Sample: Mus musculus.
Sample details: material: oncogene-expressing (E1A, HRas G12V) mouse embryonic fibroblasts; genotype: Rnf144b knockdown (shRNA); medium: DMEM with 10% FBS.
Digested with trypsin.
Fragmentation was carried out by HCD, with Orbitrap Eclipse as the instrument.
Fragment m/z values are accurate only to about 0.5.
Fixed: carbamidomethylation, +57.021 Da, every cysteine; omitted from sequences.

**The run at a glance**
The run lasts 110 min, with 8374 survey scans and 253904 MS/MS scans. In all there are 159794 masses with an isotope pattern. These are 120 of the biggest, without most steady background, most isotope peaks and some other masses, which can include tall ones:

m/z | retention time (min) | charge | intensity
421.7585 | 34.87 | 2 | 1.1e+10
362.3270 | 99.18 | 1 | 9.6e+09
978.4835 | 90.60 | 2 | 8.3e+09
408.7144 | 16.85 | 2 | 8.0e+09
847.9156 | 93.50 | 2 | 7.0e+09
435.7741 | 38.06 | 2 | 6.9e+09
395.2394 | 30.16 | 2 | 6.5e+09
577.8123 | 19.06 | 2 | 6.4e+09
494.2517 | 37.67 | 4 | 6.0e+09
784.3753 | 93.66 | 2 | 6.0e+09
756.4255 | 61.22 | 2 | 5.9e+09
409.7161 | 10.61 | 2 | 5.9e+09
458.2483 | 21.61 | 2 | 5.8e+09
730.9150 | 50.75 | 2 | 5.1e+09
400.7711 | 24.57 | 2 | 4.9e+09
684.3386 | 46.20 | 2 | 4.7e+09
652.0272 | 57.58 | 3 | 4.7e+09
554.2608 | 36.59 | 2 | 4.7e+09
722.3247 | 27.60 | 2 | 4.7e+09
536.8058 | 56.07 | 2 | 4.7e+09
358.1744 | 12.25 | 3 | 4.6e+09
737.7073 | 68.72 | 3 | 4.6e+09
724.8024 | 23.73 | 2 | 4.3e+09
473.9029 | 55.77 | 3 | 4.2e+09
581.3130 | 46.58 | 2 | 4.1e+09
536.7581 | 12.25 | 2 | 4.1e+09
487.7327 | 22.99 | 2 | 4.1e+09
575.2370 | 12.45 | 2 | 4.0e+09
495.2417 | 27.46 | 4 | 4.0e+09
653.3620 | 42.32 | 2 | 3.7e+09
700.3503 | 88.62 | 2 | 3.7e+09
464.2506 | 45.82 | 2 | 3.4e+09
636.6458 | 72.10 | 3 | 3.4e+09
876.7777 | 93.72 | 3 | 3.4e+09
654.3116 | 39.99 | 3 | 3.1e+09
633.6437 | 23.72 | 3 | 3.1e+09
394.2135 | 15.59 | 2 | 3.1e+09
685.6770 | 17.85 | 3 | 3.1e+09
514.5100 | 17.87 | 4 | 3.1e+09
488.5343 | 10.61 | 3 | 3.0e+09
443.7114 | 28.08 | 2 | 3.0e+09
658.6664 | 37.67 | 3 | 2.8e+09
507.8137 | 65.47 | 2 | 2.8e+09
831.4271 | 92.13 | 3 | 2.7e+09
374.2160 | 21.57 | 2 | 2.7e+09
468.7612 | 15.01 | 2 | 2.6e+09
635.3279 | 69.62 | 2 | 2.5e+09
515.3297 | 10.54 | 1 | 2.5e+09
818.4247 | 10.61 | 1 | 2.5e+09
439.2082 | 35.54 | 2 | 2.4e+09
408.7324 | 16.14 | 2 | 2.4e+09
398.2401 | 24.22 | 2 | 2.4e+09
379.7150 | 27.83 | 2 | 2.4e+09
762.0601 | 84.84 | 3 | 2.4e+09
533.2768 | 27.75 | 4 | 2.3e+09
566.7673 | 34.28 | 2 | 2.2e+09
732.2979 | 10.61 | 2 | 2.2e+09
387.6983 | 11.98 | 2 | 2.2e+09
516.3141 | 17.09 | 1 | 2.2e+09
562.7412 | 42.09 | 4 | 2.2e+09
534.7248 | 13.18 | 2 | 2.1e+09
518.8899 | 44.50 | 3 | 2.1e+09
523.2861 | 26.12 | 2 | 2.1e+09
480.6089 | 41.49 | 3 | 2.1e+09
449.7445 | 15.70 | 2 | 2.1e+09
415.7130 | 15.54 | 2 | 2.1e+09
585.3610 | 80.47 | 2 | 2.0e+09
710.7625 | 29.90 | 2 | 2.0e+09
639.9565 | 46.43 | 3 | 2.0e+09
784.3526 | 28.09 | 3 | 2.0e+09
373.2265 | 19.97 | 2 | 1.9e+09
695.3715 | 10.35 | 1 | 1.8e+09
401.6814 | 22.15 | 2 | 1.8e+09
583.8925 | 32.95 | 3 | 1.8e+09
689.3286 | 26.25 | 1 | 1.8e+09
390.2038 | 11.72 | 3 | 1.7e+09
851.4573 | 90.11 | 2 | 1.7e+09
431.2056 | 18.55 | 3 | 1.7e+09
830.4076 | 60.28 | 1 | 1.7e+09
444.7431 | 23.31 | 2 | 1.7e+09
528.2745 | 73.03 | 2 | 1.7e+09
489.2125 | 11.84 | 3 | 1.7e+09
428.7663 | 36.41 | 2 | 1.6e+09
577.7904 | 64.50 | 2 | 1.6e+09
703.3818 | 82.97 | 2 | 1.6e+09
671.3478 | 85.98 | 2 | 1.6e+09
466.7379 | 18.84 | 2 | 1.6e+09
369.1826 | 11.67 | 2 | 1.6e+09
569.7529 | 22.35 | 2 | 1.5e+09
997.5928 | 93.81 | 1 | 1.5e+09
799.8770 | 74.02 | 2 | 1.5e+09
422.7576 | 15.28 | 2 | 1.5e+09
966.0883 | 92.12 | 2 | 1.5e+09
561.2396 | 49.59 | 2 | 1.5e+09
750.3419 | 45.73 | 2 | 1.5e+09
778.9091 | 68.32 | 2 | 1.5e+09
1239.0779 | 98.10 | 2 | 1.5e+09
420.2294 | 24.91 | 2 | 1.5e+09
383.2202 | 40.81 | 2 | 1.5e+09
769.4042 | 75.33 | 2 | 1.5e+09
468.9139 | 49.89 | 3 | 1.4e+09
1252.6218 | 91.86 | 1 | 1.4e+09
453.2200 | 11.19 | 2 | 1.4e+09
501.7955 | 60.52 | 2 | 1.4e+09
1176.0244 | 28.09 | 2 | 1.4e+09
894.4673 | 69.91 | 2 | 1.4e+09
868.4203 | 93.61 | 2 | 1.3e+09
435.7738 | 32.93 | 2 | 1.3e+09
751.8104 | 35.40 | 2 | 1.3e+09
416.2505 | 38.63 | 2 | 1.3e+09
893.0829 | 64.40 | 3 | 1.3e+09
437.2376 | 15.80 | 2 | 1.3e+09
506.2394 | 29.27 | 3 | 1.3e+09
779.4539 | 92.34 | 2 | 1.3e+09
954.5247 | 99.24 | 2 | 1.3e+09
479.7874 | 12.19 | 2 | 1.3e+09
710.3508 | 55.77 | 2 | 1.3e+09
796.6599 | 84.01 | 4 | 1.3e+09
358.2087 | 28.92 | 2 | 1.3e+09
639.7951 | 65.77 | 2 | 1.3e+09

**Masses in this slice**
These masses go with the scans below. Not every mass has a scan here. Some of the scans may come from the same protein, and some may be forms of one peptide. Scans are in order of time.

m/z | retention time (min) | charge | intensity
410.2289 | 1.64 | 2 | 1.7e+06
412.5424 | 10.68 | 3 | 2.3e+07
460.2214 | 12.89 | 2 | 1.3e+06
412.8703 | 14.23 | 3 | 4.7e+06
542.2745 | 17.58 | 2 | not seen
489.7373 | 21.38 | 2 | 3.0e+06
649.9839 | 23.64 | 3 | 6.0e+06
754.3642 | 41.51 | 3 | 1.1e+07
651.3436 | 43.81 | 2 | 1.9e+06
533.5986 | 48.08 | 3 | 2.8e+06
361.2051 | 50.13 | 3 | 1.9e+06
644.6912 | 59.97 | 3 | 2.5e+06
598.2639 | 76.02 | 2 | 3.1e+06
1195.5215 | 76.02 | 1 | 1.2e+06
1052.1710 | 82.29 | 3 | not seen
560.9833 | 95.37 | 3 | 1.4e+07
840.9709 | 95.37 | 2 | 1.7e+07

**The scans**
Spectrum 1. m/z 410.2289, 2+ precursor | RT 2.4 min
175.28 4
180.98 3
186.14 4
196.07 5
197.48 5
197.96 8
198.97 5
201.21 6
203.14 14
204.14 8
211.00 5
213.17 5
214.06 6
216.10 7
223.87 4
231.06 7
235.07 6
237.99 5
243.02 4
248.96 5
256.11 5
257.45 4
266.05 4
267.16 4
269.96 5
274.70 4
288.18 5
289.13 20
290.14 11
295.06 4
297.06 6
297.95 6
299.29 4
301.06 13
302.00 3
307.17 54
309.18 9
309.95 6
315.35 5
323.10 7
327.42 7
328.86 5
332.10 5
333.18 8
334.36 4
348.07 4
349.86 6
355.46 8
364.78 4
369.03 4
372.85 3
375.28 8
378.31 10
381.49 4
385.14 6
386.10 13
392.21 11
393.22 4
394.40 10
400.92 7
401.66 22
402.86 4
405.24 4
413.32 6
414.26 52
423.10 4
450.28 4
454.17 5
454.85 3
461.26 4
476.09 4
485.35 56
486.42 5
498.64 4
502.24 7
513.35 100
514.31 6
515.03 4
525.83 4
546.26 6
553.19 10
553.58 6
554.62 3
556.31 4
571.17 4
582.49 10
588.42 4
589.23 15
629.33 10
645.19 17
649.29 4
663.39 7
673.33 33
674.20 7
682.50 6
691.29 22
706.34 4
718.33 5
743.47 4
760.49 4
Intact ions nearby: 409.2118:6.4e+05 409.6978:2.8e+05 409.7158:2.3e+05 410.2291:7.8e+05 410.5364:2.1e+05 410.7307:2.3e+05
Potential peptides:
* RGSIVCK: probable
Assigned peaks:
| m/z | ion |
|---|---|
| 307.17 | y_2 |
| 663.39 | y_6 |
| 214.06 | b_2 |
| 301.06 | b_3 |
| 414.26 | b_4 |
| 513.35 | b_5 |
| 673.33 | b_6 |
| 289.13 | y_2-H2O |
| 589.23 | y_5-NH3 |
| 186.14 | a_2 |
| 485.35 | a_5 |
| 514.31 | b_5 M+1 |
| 674.20 | b_6 M+1 |

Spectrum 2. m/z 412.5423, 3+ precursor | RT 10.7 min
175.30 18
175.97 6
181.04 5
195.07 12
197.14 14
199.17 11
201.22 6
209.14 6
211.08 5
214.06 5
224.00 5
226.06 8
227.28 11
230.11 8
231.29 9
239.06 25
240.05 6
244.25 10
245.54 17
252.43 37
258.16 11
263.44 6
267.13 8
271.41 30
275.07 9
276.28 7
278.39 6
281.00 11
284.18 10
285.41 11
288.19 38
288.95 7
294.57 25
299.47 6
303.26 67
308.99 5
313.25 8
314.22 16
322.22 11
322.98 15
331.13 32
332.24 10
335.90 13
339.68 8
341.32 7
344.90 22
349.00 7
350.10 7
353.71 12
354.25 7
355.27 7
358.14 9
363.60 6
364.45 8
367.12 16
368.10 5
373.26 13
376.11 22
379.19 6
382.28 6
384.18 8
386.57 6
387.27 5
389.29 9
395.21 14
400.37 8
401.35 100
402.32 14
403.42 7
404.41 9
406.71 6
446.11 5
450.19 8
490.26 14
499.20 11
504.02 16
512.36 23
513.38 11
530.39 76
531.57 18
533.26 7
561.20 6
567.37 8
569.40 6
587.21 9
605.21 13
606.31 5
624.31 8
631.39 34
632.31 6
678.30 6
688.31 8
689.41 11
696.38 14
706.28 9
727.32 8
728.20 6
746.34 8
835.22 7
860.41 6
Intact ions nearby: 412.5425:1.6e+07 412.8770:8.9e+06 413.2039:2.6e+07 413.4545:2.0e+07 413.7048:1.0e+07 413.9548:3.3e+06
Potential peptides:
* THHNDTELIR: secure
Assigned peaks:
| m/z | ion |
|---|---|
| 288.19 | y_2 |
| 401.35 | y_3 |
| 530.39 | y_4 |
| 631.39 | y_5 |
| 746.34 | y_6 |
| 860.41 | y_7 |
| 499.20 | y_8++ |
| 239.06 | b_2 |
| 376.11 | b_3 |
| 490.26 | b_4 |
| 605.21 | b_5 |
| 303.26 | b_5++ |
| 706.28 | b_6 |
| 353.71 | b_6++ |
| 512.36 | y_4-H2O |
| 358.14 | b_3-H2O |
| 587.21 | b_5-H2O |
| 688.31 | b_6-H2O |
| 402.32 | y_3 M+1 |
| 513.38 | y_4-H2O M+1 |
| 606.31 | b_5 M+1 |
| 632.31 | y_5 M+1 |

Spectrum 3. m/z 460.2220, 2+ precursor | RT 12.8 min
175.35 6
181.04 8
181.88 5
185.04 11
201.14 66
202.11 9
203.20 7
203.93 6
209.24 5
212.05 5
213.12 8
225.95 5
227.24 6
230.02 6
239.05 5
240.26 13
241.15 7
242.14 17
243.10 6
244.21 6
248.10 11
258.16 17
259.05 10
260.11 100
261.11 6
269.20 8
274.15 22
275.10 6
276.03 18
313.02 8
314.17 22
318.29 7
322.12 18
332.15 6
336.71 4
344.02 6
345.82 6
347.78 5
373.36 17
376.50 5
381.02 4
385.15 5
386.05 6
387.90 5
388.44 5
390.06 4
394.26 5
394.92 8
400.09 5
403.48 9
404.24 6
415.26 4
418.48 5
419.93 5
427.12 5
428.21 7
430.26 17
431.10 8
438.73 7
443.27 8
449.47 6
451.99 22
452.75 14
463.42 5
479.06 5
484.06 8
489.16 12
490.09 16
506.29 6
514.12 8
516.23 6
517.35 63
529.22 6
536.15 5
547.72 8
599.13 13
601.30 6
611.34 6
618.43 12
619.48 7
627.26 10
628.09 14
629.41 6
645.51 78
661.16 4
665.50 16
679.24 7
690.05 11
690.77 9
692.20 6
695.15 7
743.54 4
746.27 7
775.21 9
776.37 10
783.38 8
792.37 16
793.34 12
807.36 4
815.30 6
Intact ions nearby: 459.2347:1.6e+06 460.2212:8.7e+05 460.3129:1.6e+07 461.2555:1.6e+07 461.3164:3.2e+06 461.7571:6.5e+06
Potential peptides:
* KEDGSEVGV: probable
Assigned peaks:
| m/z | ion |
|---|---|
| 274.15 | y_3 |
| 490.09 | y_5 |
| 258.16 | b_2 |
| 430.26 | b_4 |
| 517.35 | b_5 |
| 240.26 | b_2-H2O |
| 373.36 | b_3 or b_7++ |

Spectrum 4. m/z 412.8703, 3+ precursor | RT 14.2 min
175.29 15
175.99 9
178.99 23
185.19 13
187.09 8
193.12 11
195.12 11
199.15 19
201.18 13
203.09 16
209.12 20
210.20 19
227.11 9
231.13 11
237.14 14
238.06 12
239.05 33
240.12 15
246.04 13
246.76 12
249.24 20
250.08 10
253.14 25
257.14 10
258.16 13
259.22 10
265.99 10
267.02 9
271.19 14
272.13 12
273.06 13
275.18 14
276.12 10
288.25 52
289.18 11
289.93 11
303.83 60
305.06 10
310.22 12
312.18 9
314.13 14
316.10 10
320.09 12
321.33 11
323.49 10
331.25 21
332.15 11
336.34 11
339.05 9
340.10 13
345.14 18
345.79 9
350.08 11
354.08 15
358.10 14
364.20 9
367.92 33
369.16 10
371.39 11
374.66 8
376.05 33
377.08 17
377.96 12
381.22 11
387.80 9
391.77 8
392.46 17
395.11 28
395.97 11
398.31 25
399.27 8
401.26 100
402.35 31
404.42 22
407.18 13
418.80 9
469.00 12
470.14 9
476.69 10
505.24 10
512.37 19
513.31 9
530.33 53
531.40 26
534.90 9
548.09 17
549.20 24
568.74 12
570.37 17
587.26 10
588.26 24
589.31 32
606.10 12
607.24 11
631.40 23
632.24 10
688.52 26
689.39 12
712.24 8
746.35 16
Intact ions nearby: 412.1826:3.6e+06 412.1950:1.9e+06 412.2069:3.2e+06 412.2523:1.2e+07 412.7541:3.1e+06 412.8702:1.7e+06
Against scan 2, the neutral mass is about 0.98 Da heavier. Recurring here: that scan's b_2, b_3, b_6++, y_2, y_3, y_4, y_5 and y_6.
Potential peptides:
* THHN[Deamidated]DTELIR: probable
Assigned peaks:
| m/z | ion |
|---|---|
| 288.25 | y_2 |
| 401.26 | y_3 |
| 530.33 | y_4 |
| 631.40 | y_5 |
| 746.35 | y_6 |
| 239.05 | b_2 |
| 376.05 | b_3 |
| 303.83 | b_5++ |
| 354.08 | b_6++ |
| 418.80 | b_7++ |
| 358.10 | b_3-H2O |
| 402.35 | y_3 M+1 |
| 632.24 | y_5 M+1 |

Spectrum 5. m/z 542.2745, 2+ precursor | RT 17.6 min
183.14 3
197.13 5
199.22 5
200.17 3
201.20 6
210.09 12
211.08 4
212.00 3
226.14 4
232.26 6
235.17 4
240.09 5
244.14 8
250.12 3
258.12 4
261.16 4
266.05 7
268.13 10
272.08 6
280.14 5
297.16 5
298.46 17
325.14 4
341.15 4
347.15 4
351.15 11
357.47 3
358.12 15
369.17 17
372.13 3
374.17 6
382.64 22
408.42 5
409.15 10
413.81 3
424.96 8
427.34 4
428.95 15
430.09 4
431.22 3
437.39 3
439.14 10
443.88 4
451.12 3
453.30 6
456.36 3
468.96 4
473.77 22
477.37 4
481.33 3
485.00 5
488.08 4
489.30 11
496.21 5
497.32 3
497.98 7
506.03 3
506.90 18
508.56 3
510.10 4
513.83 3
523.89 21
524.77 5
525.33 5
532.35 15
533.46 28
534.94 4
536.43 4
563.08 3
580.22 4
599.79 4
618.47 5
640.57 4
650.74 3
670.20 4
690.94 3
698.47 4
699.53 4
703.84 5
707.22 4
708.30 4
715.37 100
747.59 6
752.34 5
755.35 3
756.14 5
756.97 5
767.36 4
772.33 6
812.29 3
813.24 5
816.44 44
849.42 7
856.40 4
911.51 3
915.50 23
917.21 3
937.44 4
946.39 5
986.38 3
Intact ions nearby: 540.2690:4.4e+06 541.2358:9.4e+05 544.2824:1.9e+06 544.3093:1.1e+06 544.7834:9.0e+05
Potential peptides:
* APVTPEGAEGR: secure
Assigned peaks:
| m/z | ion |
|---|---|
| 232.26 | y_2 |
| 489.30 | y_5 |
| 715.37 | y_7 |
| 358.12 | y_7++ |
| 816.44 | y_8 |
| 915.50 | y_9 |
| 506.90 | y_10++ |
| 268.13 | b_3 |
| 369.17 | b_4 |
| 250.12 | b_3-H2O |
| 351.15 | b_4-H2O |
| 533.46 | p-H2O++ |

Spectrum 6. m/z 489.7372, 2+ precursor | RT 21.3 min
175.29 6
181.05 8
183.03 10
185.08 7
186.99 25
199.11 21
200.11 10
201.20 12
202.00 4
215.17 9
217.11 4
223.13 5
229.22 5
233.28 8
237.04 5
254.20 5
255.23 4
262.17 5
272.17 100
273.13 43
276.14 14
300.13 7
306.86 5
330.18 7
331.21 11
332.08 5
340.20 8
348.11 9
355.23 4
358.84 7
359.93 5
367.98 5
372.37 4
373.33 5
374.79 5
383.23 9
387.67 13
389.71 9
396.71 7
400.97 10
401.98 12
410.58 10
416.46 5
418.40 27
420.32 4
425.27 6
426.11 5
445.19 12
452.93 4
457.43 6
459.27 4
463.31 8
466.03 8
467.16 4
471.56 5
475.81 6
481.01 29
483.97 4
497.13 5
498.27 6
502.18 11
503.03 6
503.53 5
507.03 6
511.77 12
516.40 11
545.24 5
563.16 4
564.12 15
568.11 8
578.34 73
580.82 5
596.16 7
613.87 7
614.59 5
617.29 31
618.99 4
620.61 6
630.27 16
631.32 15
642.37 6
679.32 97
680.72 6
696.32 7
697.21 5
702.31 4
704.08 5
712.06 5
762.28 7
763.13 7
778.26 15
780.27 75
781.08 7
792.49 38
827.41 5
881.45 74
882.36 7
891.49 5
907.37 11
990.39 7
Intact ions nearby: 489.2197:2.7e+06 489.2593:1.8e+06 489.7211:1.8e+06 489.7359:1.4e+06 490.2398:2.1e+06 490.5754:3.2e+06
Potential peptides:
* ADLTCSGVR: secure
Assigned peaks:
| m/z | ion |
|---|---|
| 175.29 | y_1 |
| 331.21 | y_3 |
| 418.40 | y_4 |
| 578.34 | y_5 |
| 679.32 | y_6 |
| 340.20 | y_6++ |
| 792.49 | y_7 |
| 907.37 | y_8 |
| 186.99 | b_2 |
| 300.13 | b_3 |
| 383.23 | b_4-H2O |
| 630.27 | b_6-H2O |
| 272.17 | a_3 |
| 481.01 | p-H2O++ |

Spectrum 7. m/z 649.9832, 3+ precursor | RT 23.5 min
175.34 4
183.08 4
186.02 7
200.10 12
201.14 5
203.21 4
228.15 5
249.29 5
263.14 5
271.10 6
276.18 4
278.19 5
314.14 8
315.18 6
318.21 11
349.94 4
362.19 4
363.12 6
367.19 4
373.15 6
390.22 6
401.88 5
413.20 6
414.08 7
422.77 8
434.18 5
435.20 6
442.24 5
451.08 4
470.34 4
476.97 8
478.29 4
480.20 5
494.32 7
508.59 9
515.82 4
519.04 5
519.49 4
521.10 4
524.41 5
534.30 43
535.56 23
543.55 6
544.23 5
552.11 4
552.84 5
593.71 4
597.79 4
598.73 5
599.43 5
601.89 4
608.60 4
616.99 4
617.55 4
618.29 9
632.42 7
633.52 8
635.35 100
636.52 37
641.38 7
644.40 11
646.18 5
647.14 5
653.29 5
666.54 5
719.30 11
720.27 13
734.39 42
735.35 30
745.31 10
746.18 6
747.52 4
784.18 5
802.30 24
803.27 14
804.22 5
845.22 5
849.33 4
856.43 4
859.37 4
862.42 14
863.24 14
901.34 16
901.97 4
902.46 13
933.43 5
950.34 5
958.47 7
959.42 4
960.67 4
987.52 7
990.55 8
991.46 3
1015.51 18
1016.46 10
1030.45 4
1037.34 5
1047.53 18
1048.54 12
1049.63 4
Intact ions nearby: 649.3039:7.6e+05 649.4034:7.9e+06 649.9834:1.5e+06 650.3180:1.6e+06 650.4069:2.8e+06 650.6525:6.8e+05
Potential peptides:
* KEDGSEVGVGGAQVTGSNTR: secure
Assigned peaks:
| m/z | ion |
|---|---|
| 276.18 | y_2 |
| 390.22 | y_3 |
| 534.30 | y_5 |
| 635.35 | y_6 |
| 318.21 | y_6++ |
| 734.39 | y_7 |
| 862.42 | y_8 |
| 933.43 | y_9 |
| 990.55 | y_10 |
| 1047.53 | y_11 |
| 646.18 | b_6 |
| 745.31 | b_7 |
| 802.30 | b_8 |
| 901.34 | b_9 |
| 958.47 | b_10 |
| 1015.51 | b_11 |
| 508.59 | b_11++ |
| 413.20 | b_4-NH3 |
| 618.29 | y_6-NH3 or a_6 |
| 636.52 | y_6 M+1 |
| 803.27 | b_8 M+1 |
| 959.42 | b_10 M+1 |
| 991.46 | y_10 M+1 |
| 1016.46 | b_11 M+1 |
| 1048.54 | y_11 M+1 |

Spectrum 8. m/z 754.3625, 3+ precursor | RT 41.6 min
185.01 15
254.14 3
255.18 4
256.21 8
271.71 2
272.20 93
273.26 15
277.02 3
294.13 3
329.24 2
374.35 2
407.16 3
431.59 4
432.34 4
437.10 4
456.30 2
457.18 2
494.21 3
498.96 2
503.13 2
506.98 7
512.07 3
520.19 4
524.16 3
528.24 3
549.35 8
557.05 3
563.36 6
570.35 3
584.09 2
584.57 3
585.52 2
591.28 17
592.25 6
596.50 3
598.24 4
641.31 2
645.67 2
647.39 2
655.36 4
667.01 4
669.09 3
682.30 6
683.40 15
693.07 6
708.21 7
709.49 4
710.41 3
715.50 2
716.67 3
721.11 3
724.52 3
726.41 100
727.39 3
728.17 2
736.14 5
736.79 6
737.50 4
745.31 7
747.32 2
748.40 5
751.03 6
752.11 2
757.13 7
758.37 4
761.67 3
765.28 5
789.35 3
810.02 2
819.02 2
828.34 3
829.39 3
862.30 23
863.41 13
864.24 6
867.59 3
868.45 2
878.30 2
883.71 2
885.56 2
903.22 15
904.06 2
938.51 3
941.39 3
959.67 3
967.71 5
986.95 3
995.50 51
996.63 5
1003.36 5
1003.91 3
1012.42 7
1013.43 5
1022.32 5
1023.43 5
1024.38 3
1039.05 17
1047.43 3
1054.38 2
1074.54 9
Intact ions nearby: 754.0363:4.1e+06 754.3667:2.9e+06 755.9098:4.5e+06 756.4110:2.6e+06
Potential peptides:
* LAAAEQ[Deamidated]YHQILCPGPSHDPR: probable
Assigned peaks:
| m/z | ion |
|---|---|
| 272.20 | y_2 |
| 524.16 | y_4 |
| 708.21 | y_6 |
| 765.28 | y_7 |
| 862.30 | y_8 |
| 1022.32 | y_9 |
| 903.22 | y_15++ |
| 1039.05 | y_18++ |
| 1074.54 | y_19++ |
| 185.01 | b_2 |
| 995.50 | b_18++ |
| 863.41 | y_8 M+1 |

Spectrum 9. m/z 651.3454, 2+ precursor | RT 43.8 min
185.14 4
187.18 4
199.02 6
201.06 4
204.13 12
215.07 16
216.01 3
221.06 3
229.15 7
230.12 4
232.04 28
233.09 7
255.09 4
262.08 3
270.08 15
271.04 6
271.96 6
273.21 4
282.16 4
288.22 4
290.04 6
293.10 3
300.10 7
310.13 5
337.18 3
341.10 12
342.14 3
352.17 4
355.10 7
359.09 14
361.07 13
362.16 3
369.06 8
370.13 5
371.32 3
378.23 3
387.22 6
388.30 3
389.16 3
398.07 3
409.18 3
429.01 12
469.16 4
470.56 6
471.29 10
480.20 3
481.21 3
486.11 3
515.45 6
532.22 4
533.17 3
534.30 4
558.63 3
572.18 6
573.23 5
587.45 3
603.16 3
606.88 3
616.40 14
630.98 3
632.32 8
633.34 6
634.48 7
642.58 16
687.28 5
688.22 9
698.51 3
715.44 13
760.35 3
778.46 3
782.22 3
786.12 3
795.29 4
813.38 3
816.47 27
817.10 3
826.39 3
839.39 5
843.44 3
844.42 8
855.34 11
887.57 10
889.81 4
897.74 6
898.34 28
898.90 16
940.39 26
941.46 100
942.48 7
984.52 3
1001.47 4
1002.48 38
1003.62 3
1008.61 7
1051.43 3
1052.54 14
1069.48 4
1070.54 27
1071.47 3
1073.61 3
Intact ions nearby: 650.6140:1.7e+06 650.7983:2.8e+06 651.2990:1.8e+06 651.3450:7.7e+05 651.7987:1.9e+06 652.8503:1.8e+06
Potential peptides:
* GGNAN[Deamidated]ATVTQVLR: probable
Assigned peaks:
| m/z | ion |
|---|---|
| 288.22 | y_2 |
| 515.45 | y_4 |
| 616.40 | y_5 |
| 715.44 | y_6 |
| 816.47 | y_7 |
| 887.57 | y_8 |
| 1002.48 | y_9 |
| 1073.61 | y_10 |
| 229.15 | b_3 |
| 300.10 | b_4 |
| 486.11 | b_6 |
| 984.52 | y_9-H2O |
| 282.16 | b_4-H2O |
| 398.07 | b_5-NH3 |
| 469.16 | b_6-NH3 |
| 898.34 | b_10-NH3 |
| 201.06 | a_3 |
| 642.58 | p-H2O++ |
| 1003.62 | y_9 M+1 |

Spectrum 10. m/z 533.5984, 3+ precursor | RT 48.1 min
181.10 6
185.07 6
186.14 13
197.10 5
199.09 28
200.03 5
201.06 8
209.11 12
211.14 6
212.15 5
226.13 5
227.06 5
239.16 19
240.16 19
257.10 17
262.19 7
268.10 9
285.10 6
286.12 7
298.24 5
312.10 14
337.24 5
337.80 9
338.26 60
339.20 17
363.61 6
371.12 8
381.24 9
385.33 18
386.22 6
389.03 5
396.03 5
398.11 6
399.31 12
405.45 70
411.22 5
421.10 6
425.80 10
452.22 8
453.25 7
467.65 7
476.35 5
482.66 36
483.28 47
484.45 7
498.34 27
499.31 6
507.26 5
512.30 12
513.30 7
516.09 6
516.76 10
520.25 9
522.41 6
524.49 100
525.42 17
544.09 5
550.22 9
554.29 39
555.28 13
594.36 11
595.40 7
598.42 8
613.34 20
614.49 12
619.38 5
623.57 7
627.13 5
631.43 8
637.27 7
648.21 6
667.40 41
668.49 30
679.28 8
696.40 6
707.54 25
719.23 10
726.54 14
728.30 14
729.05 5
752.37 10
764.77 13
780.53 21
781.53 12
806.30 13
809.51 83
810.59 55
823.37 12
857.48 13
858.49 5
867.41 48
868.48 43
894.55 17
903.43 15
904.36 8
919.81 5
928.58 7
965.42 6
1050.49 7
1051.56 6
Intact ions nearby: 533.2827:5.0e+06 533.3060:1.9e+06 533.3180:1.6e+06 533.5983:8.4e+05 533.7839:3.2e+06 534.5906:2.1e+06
Potential peptides:
* ANLLHFPSAQEEDK: probable
Assigned peaks:
| m/z | ion |
|---|---|
| 262.19 | y_2 |
| 520.25 | y_4 |
| 648.21 | y_5 |
| 719.23 | y_6 |
| 806.30 | y_7 |
| 903.43 | y_8 |
| 452.22 | y_8++ |
| 1050.49 | y_9 |
| 594.36 | y_10++ |
| 707.54 | y_12++ |
| 764.77 | y_13++ |
| 186.14 | b_2 |
| 696.40 | b_6 |
| 476.35 | b_9++ |
| 679.28 | b_6-NH3 |
| 904.36 | y_8 M+1 |

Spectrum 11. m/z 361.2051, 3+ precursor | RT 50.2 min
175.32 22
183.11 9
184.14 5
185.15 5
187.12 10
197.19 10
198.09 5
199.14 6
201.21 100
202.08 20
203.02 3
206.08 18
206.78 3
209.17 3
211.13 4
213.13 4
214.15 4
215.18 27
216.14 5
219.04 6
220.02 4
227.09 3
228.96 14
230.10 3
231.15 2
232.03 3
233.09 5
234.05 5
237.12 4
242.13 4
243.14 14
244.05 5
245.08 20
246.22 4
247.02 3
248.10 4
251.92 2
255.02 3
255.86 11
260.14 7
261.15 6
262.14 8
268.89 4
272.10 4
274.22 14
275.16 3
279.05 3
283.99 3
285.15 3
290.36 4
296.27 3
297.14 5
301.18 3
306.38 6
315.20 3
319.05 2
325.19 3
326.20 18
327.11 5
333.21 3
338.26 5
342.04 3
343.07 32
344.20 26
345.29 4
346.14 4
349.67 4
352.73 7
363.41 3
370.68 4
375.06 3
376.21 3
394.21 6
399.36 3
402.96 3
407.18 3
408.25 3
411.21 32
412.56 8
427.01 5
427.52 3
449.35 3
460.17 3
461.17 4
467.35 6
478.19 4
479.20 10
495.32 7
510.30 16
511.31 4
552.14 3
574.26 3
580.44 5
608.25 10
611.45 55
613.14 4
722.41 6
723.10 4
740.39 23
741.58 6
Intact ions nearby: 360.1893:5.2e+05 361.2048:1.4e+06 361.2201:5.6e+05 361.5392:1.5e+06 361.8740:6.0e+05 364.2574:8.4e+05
Potential peptides:
* DLLETVHVR: secure
Assigned peaks:
| m/z | ion |
|---|---|
| 274.22 | y_2 |
| 411.21 | y_3 |
| 206.08 | y_3++ |
| 510.30 | y_4 |
| 255.86 | y_4++ |
| 611.45 | y_5 |
| 740.39 | y_6 |
| 228.96 | b_2 |
| 201.21 | a_2 |
| 511.31 | y_4 M+1 |
| 741.58 | y_6 M+1 |

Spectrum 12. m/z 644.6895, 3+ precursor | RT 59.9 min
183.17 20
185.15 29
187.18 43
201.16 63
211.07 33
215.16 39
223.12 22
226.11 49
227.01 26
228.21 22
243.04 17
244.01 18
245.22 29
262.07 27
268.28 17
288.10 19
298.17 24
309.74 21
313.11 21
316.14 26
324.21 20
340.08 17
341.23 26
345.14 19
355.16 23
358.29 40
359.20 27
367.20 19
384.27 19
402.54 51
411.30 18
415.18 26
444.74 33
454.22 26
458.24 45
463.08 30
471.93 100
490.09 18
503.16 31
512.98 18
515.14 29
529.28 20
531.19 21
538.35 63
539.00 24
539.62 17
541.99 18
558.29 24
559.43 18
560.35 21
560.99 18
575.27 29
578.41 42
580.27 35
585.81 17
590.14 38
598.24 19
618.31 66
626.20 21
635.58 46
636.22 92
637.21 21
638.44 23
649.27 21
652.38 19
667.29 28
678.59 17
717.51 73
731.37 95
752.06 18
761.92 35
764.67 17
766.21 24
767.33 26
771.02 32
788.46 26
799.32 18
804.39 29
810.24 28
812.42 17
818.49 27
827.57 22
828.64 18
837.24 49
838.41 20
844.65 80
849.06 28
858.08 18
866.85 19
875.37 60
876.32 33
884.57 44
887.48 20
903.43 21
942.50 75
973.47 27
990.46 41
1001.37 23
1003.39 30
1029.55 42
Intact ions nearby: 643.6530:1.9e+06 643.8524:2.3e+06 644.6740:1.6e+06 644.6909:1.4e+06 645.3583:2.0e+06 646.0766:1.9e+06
Potential peptides:
* PLLPSQPAVSPQASTPVSR: secure
Assigned peaks:
| m/z | ion |
|---|---|
| 262.07 | y_2 |
| 458.24 | y_4 |
| 717.51 | y_7 |
| 942.50 | y_9 |
| 471.93 | y_9++ |
| 1029.55 | y_10 |
| 211.07 | b_2 |
| 324.21 | b_3 |
| 636.22 | b_6 |
| 804.39 | b_8 |
| 903.43 | b_9 |
| 990.46 | b_10 |
| 183.17 | a_2 |
| 637.21 | b_6 M+1 |

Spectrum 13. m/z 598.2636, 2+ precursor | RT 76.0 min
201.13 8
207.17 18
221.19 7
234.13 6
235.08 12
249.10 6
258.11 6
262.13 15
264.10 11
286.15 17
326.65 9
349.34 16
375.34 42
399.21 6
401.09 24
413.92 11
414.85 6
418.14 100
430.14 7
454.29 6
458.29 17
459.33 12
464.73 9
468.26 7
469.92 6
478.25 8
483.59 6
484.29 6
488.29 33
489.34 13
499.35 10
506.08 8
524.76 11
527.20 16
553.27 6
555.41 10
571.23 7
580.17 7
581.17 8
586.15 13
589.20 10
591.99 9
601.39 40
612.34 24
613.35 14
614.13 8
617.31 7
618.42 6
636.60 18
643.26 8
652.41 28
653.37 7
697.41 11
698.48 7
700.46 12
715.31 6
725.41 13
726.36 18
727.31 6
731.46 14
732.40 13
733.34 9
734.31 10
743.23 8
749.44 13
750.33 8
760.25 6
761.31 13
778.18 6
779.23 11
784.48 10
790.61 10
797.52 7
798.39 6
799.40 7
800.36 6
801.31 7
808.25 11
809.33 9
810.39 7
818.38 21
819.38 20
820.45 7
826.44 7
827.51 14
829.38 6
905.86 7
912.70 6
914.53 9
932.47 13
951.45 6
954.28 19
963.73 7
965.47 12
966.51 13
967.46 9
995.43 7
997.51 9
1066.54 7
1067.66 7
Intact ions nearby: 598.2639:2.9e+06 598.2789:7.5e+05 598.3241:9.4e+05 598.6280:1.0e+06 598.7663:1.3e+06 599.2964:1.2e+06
Potential peptides:
* SFNFGGPAPGMN: secure
Assigned peaks:
| m/z | ion |
|---|---|
| 264.10 | y_2 |
| 418.14 | y_4 |
| 586.15 | y_6 |
| 643.26 | y_7 |
| 700.46 | y_8 |
| 235.08 | b_2 |
| 349.34 | b_3 |
| 553.27 | b_5 |
| 932.47 | b_10 |
| 478.25 | b_4-H2O |
| 761.31 | b_8-NH3 |
| 914.53 | b_10-H2O |
| 207.17 | a_2 |
| 468.26 | a_4 |
| 589.20 | p-H2O++ |

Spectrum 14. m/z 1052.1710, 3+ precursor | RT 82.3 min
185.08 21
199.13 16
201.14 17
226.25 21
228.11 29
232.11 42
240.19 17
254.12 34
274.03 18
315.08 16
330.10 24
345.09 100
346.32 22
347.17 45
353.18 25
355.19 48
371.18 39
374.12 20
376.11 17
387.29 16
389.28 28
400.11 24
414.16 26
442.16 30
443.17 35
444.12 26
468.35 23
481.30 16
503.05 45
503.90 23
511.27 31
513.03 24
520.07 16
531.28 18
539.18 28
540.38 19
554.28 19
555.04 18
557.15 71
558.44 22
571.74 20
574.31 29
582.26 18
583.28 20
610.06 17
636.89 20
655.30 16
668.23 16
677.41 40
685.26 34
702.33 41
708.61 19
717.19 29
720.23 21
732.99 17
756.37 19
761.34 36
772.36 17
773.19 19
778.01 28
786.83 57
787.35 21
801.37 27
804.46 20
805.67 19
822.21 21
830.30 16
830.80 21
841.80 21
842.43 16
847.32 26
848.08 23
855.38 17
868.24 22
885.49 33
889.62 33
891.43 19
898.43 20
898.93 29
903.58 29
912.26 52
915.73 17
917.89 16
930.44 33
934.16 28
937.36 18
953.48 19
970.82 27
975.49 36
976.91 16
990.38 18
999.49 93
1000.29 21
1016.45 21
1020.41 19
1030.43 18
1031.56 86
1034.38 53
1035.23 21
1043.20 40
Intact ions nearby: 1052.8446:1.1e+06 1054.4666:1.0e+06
Potential peptides:
* RSTPDPEESPQELTDLAQETEVQAENIK: secure
Assigned peaks:
| m/z | ion |
|---|---|
| 374.12 | y_3 |
| 574.31 | y_5 |
| 702.33 | y_6 |
| 801.37 | y_7 |
| 930.44 | y_8 |
| 1031.56 | y_9 |
| 345.09 | b_3 |
| 442.16 | b_4 |
| 557.15 | b_5 |
| 912.26 | b_8 |
| 999.49 | b_9 |
| 677.41 | b_12++ |
| 841.80 | b_15++ |
| 898.43 | b_16++ |
| 934.16 | b_17++ |
| 539.18 | b_5-H2O |
| 1000.29 | b_9 M+1 |

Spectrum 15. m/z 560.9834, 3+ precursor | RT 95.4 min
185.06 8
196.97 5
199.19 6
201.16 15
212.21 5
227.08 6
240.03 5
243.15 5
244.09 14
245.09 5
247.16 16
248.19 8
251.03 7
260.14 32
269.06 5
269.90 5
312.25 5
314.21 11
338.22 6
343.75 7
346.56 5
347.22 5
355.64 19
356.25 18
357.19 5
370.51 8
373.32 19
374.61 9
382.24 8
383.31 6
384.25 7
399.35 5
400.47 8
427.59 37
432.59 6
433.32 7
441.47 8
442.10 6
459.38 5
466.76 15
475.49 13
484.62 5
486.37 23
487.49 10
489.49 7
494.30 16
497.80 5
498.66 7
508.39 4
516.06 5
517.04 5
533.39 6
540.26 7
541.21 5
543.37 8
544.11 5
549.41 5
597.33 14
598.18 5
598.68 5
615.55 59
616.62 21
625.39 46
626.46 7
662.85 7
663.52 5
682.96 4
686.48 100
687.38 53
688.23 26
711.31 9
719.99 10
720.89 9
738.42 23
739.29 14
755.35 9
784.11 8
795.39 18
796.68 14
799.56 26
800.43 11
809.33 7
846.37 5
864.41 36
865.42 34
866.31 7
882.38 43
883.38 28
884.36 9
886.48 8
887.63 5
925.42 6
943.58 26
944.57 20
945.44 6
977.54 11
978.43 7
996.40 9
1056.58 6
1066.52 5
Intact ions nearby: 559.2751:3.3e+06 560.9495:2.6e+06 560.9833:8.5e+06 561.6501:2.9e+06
Potential peptides:
* DGALHMIGSLAEILLK: secure
Assigned peaks:
| m/z | ion |
|---|---|
| 260.14 | y_2 |
| 373.32 | y_3 |
| 486.37 | y_4 |
| 615.55 | y_5 |
| 686.48 | y_6 |
| 799.56 | y_7 |
| 400.47 | y_7++ |
| 943.58 | y_9 |
| 755.35 | y_14++ |
| 244.09 | b_3 |
| 494.30 | b_5 |
| 625.39 | b_6 |
| 738.42 | b_7 |
| 795.39 | b_8 |
| 882.38 | b_9 |
| 1066.52 | b_11 |
| 711.31 | b_14++ |
| 243.15 | y_2-NH3 |
| 356.25 | y_3-NH3 |
| 864.41 | b_9-H2O |
| 977.54 | b_10-H2O |
| 597.33 | a_6 |
| 487.49 | y_4 M+1 |
| 616.62 | y_5 M+1 |
| 626.46 | b_6 M+1 |
| 687.38 | y_6 M+1 |
| 739.29 | b_7 M+1 |
| 800.43 | y_7 M+1 |
| 883.38 | b_9 M+1 |
| 978.43 | b_10-H2O M+1 |

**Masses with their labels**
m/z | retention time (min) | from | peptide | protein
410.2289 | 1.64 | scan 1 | RGSIVCK | Prpsap1
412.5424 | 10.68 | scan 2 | THHNDTELIR | Gmps
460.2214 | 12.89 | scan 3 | KEDGSEVGV | Cul3
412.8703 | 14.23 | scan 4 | THHN[Deamidated]DTELIR | Gmps
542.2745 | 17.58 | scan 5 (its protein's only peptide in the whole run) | APVTPEGAEGR | Flcn (rests on one peptide)
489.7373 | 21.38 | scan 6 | ADLTCSGVR | Znhit6
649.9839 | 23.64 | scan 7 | KEDGSEVGVGGAQVTGSNTR | Cul3
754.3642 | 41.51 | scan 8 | LAAAEQ[Deamidated]YHQILCPGPSHDPR | Smyd5
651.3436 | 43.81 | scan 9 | GGNAN[Deamidated]ATVTQVLR | Rpf2
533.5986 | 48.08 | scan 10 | ANLLHFPSAQEEDK | Tp53bp1
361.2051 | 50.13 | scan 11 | DLLETVHVR | Utrn
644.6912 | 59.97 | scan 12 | PLLPSQPAVSPQASTPVSR | Tp53bp1
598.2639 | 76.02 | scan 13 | SFNFGGPAPGMN | Ipo7
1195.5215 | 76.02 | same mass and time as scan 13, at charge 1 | SFNFGGPAPGMN | Ipo7
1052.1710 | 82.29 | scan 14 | RSTPDPEESPQELTDLAQETEVQAENIK | Utrn
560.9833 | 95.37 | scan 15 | DGALHMIGSLAEILLK | Ipo7
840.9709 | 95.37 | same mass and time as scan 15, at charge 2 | DGALHMIGSLAEILLK | Ipo7

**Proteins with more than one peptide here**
- Scans 3 and 7: 2 peptides of Cullin-3 (Cul3, Q9JLV5). These scans cover residues 569-588 of its 768 residues.
- Scans 10 and 12: 2 peptides of TP53-binding protein 1 (Tp53bp1, P70399). These scans cover residues 420-438 and 1050-1063 of its 1969 residues.
- Scans 11 and 14: 2 peptides of Utrophin (Utrn, E9Q6R7). These scans cover residues 651-659 and 2110-2137 of its 3430 residues.
- Scans 13 and 15: 2 peptides of Importin-7 (Ipo7, Q9EPL8). These scans cover residues 430-445 and 1027-1038 of its 1038 residues.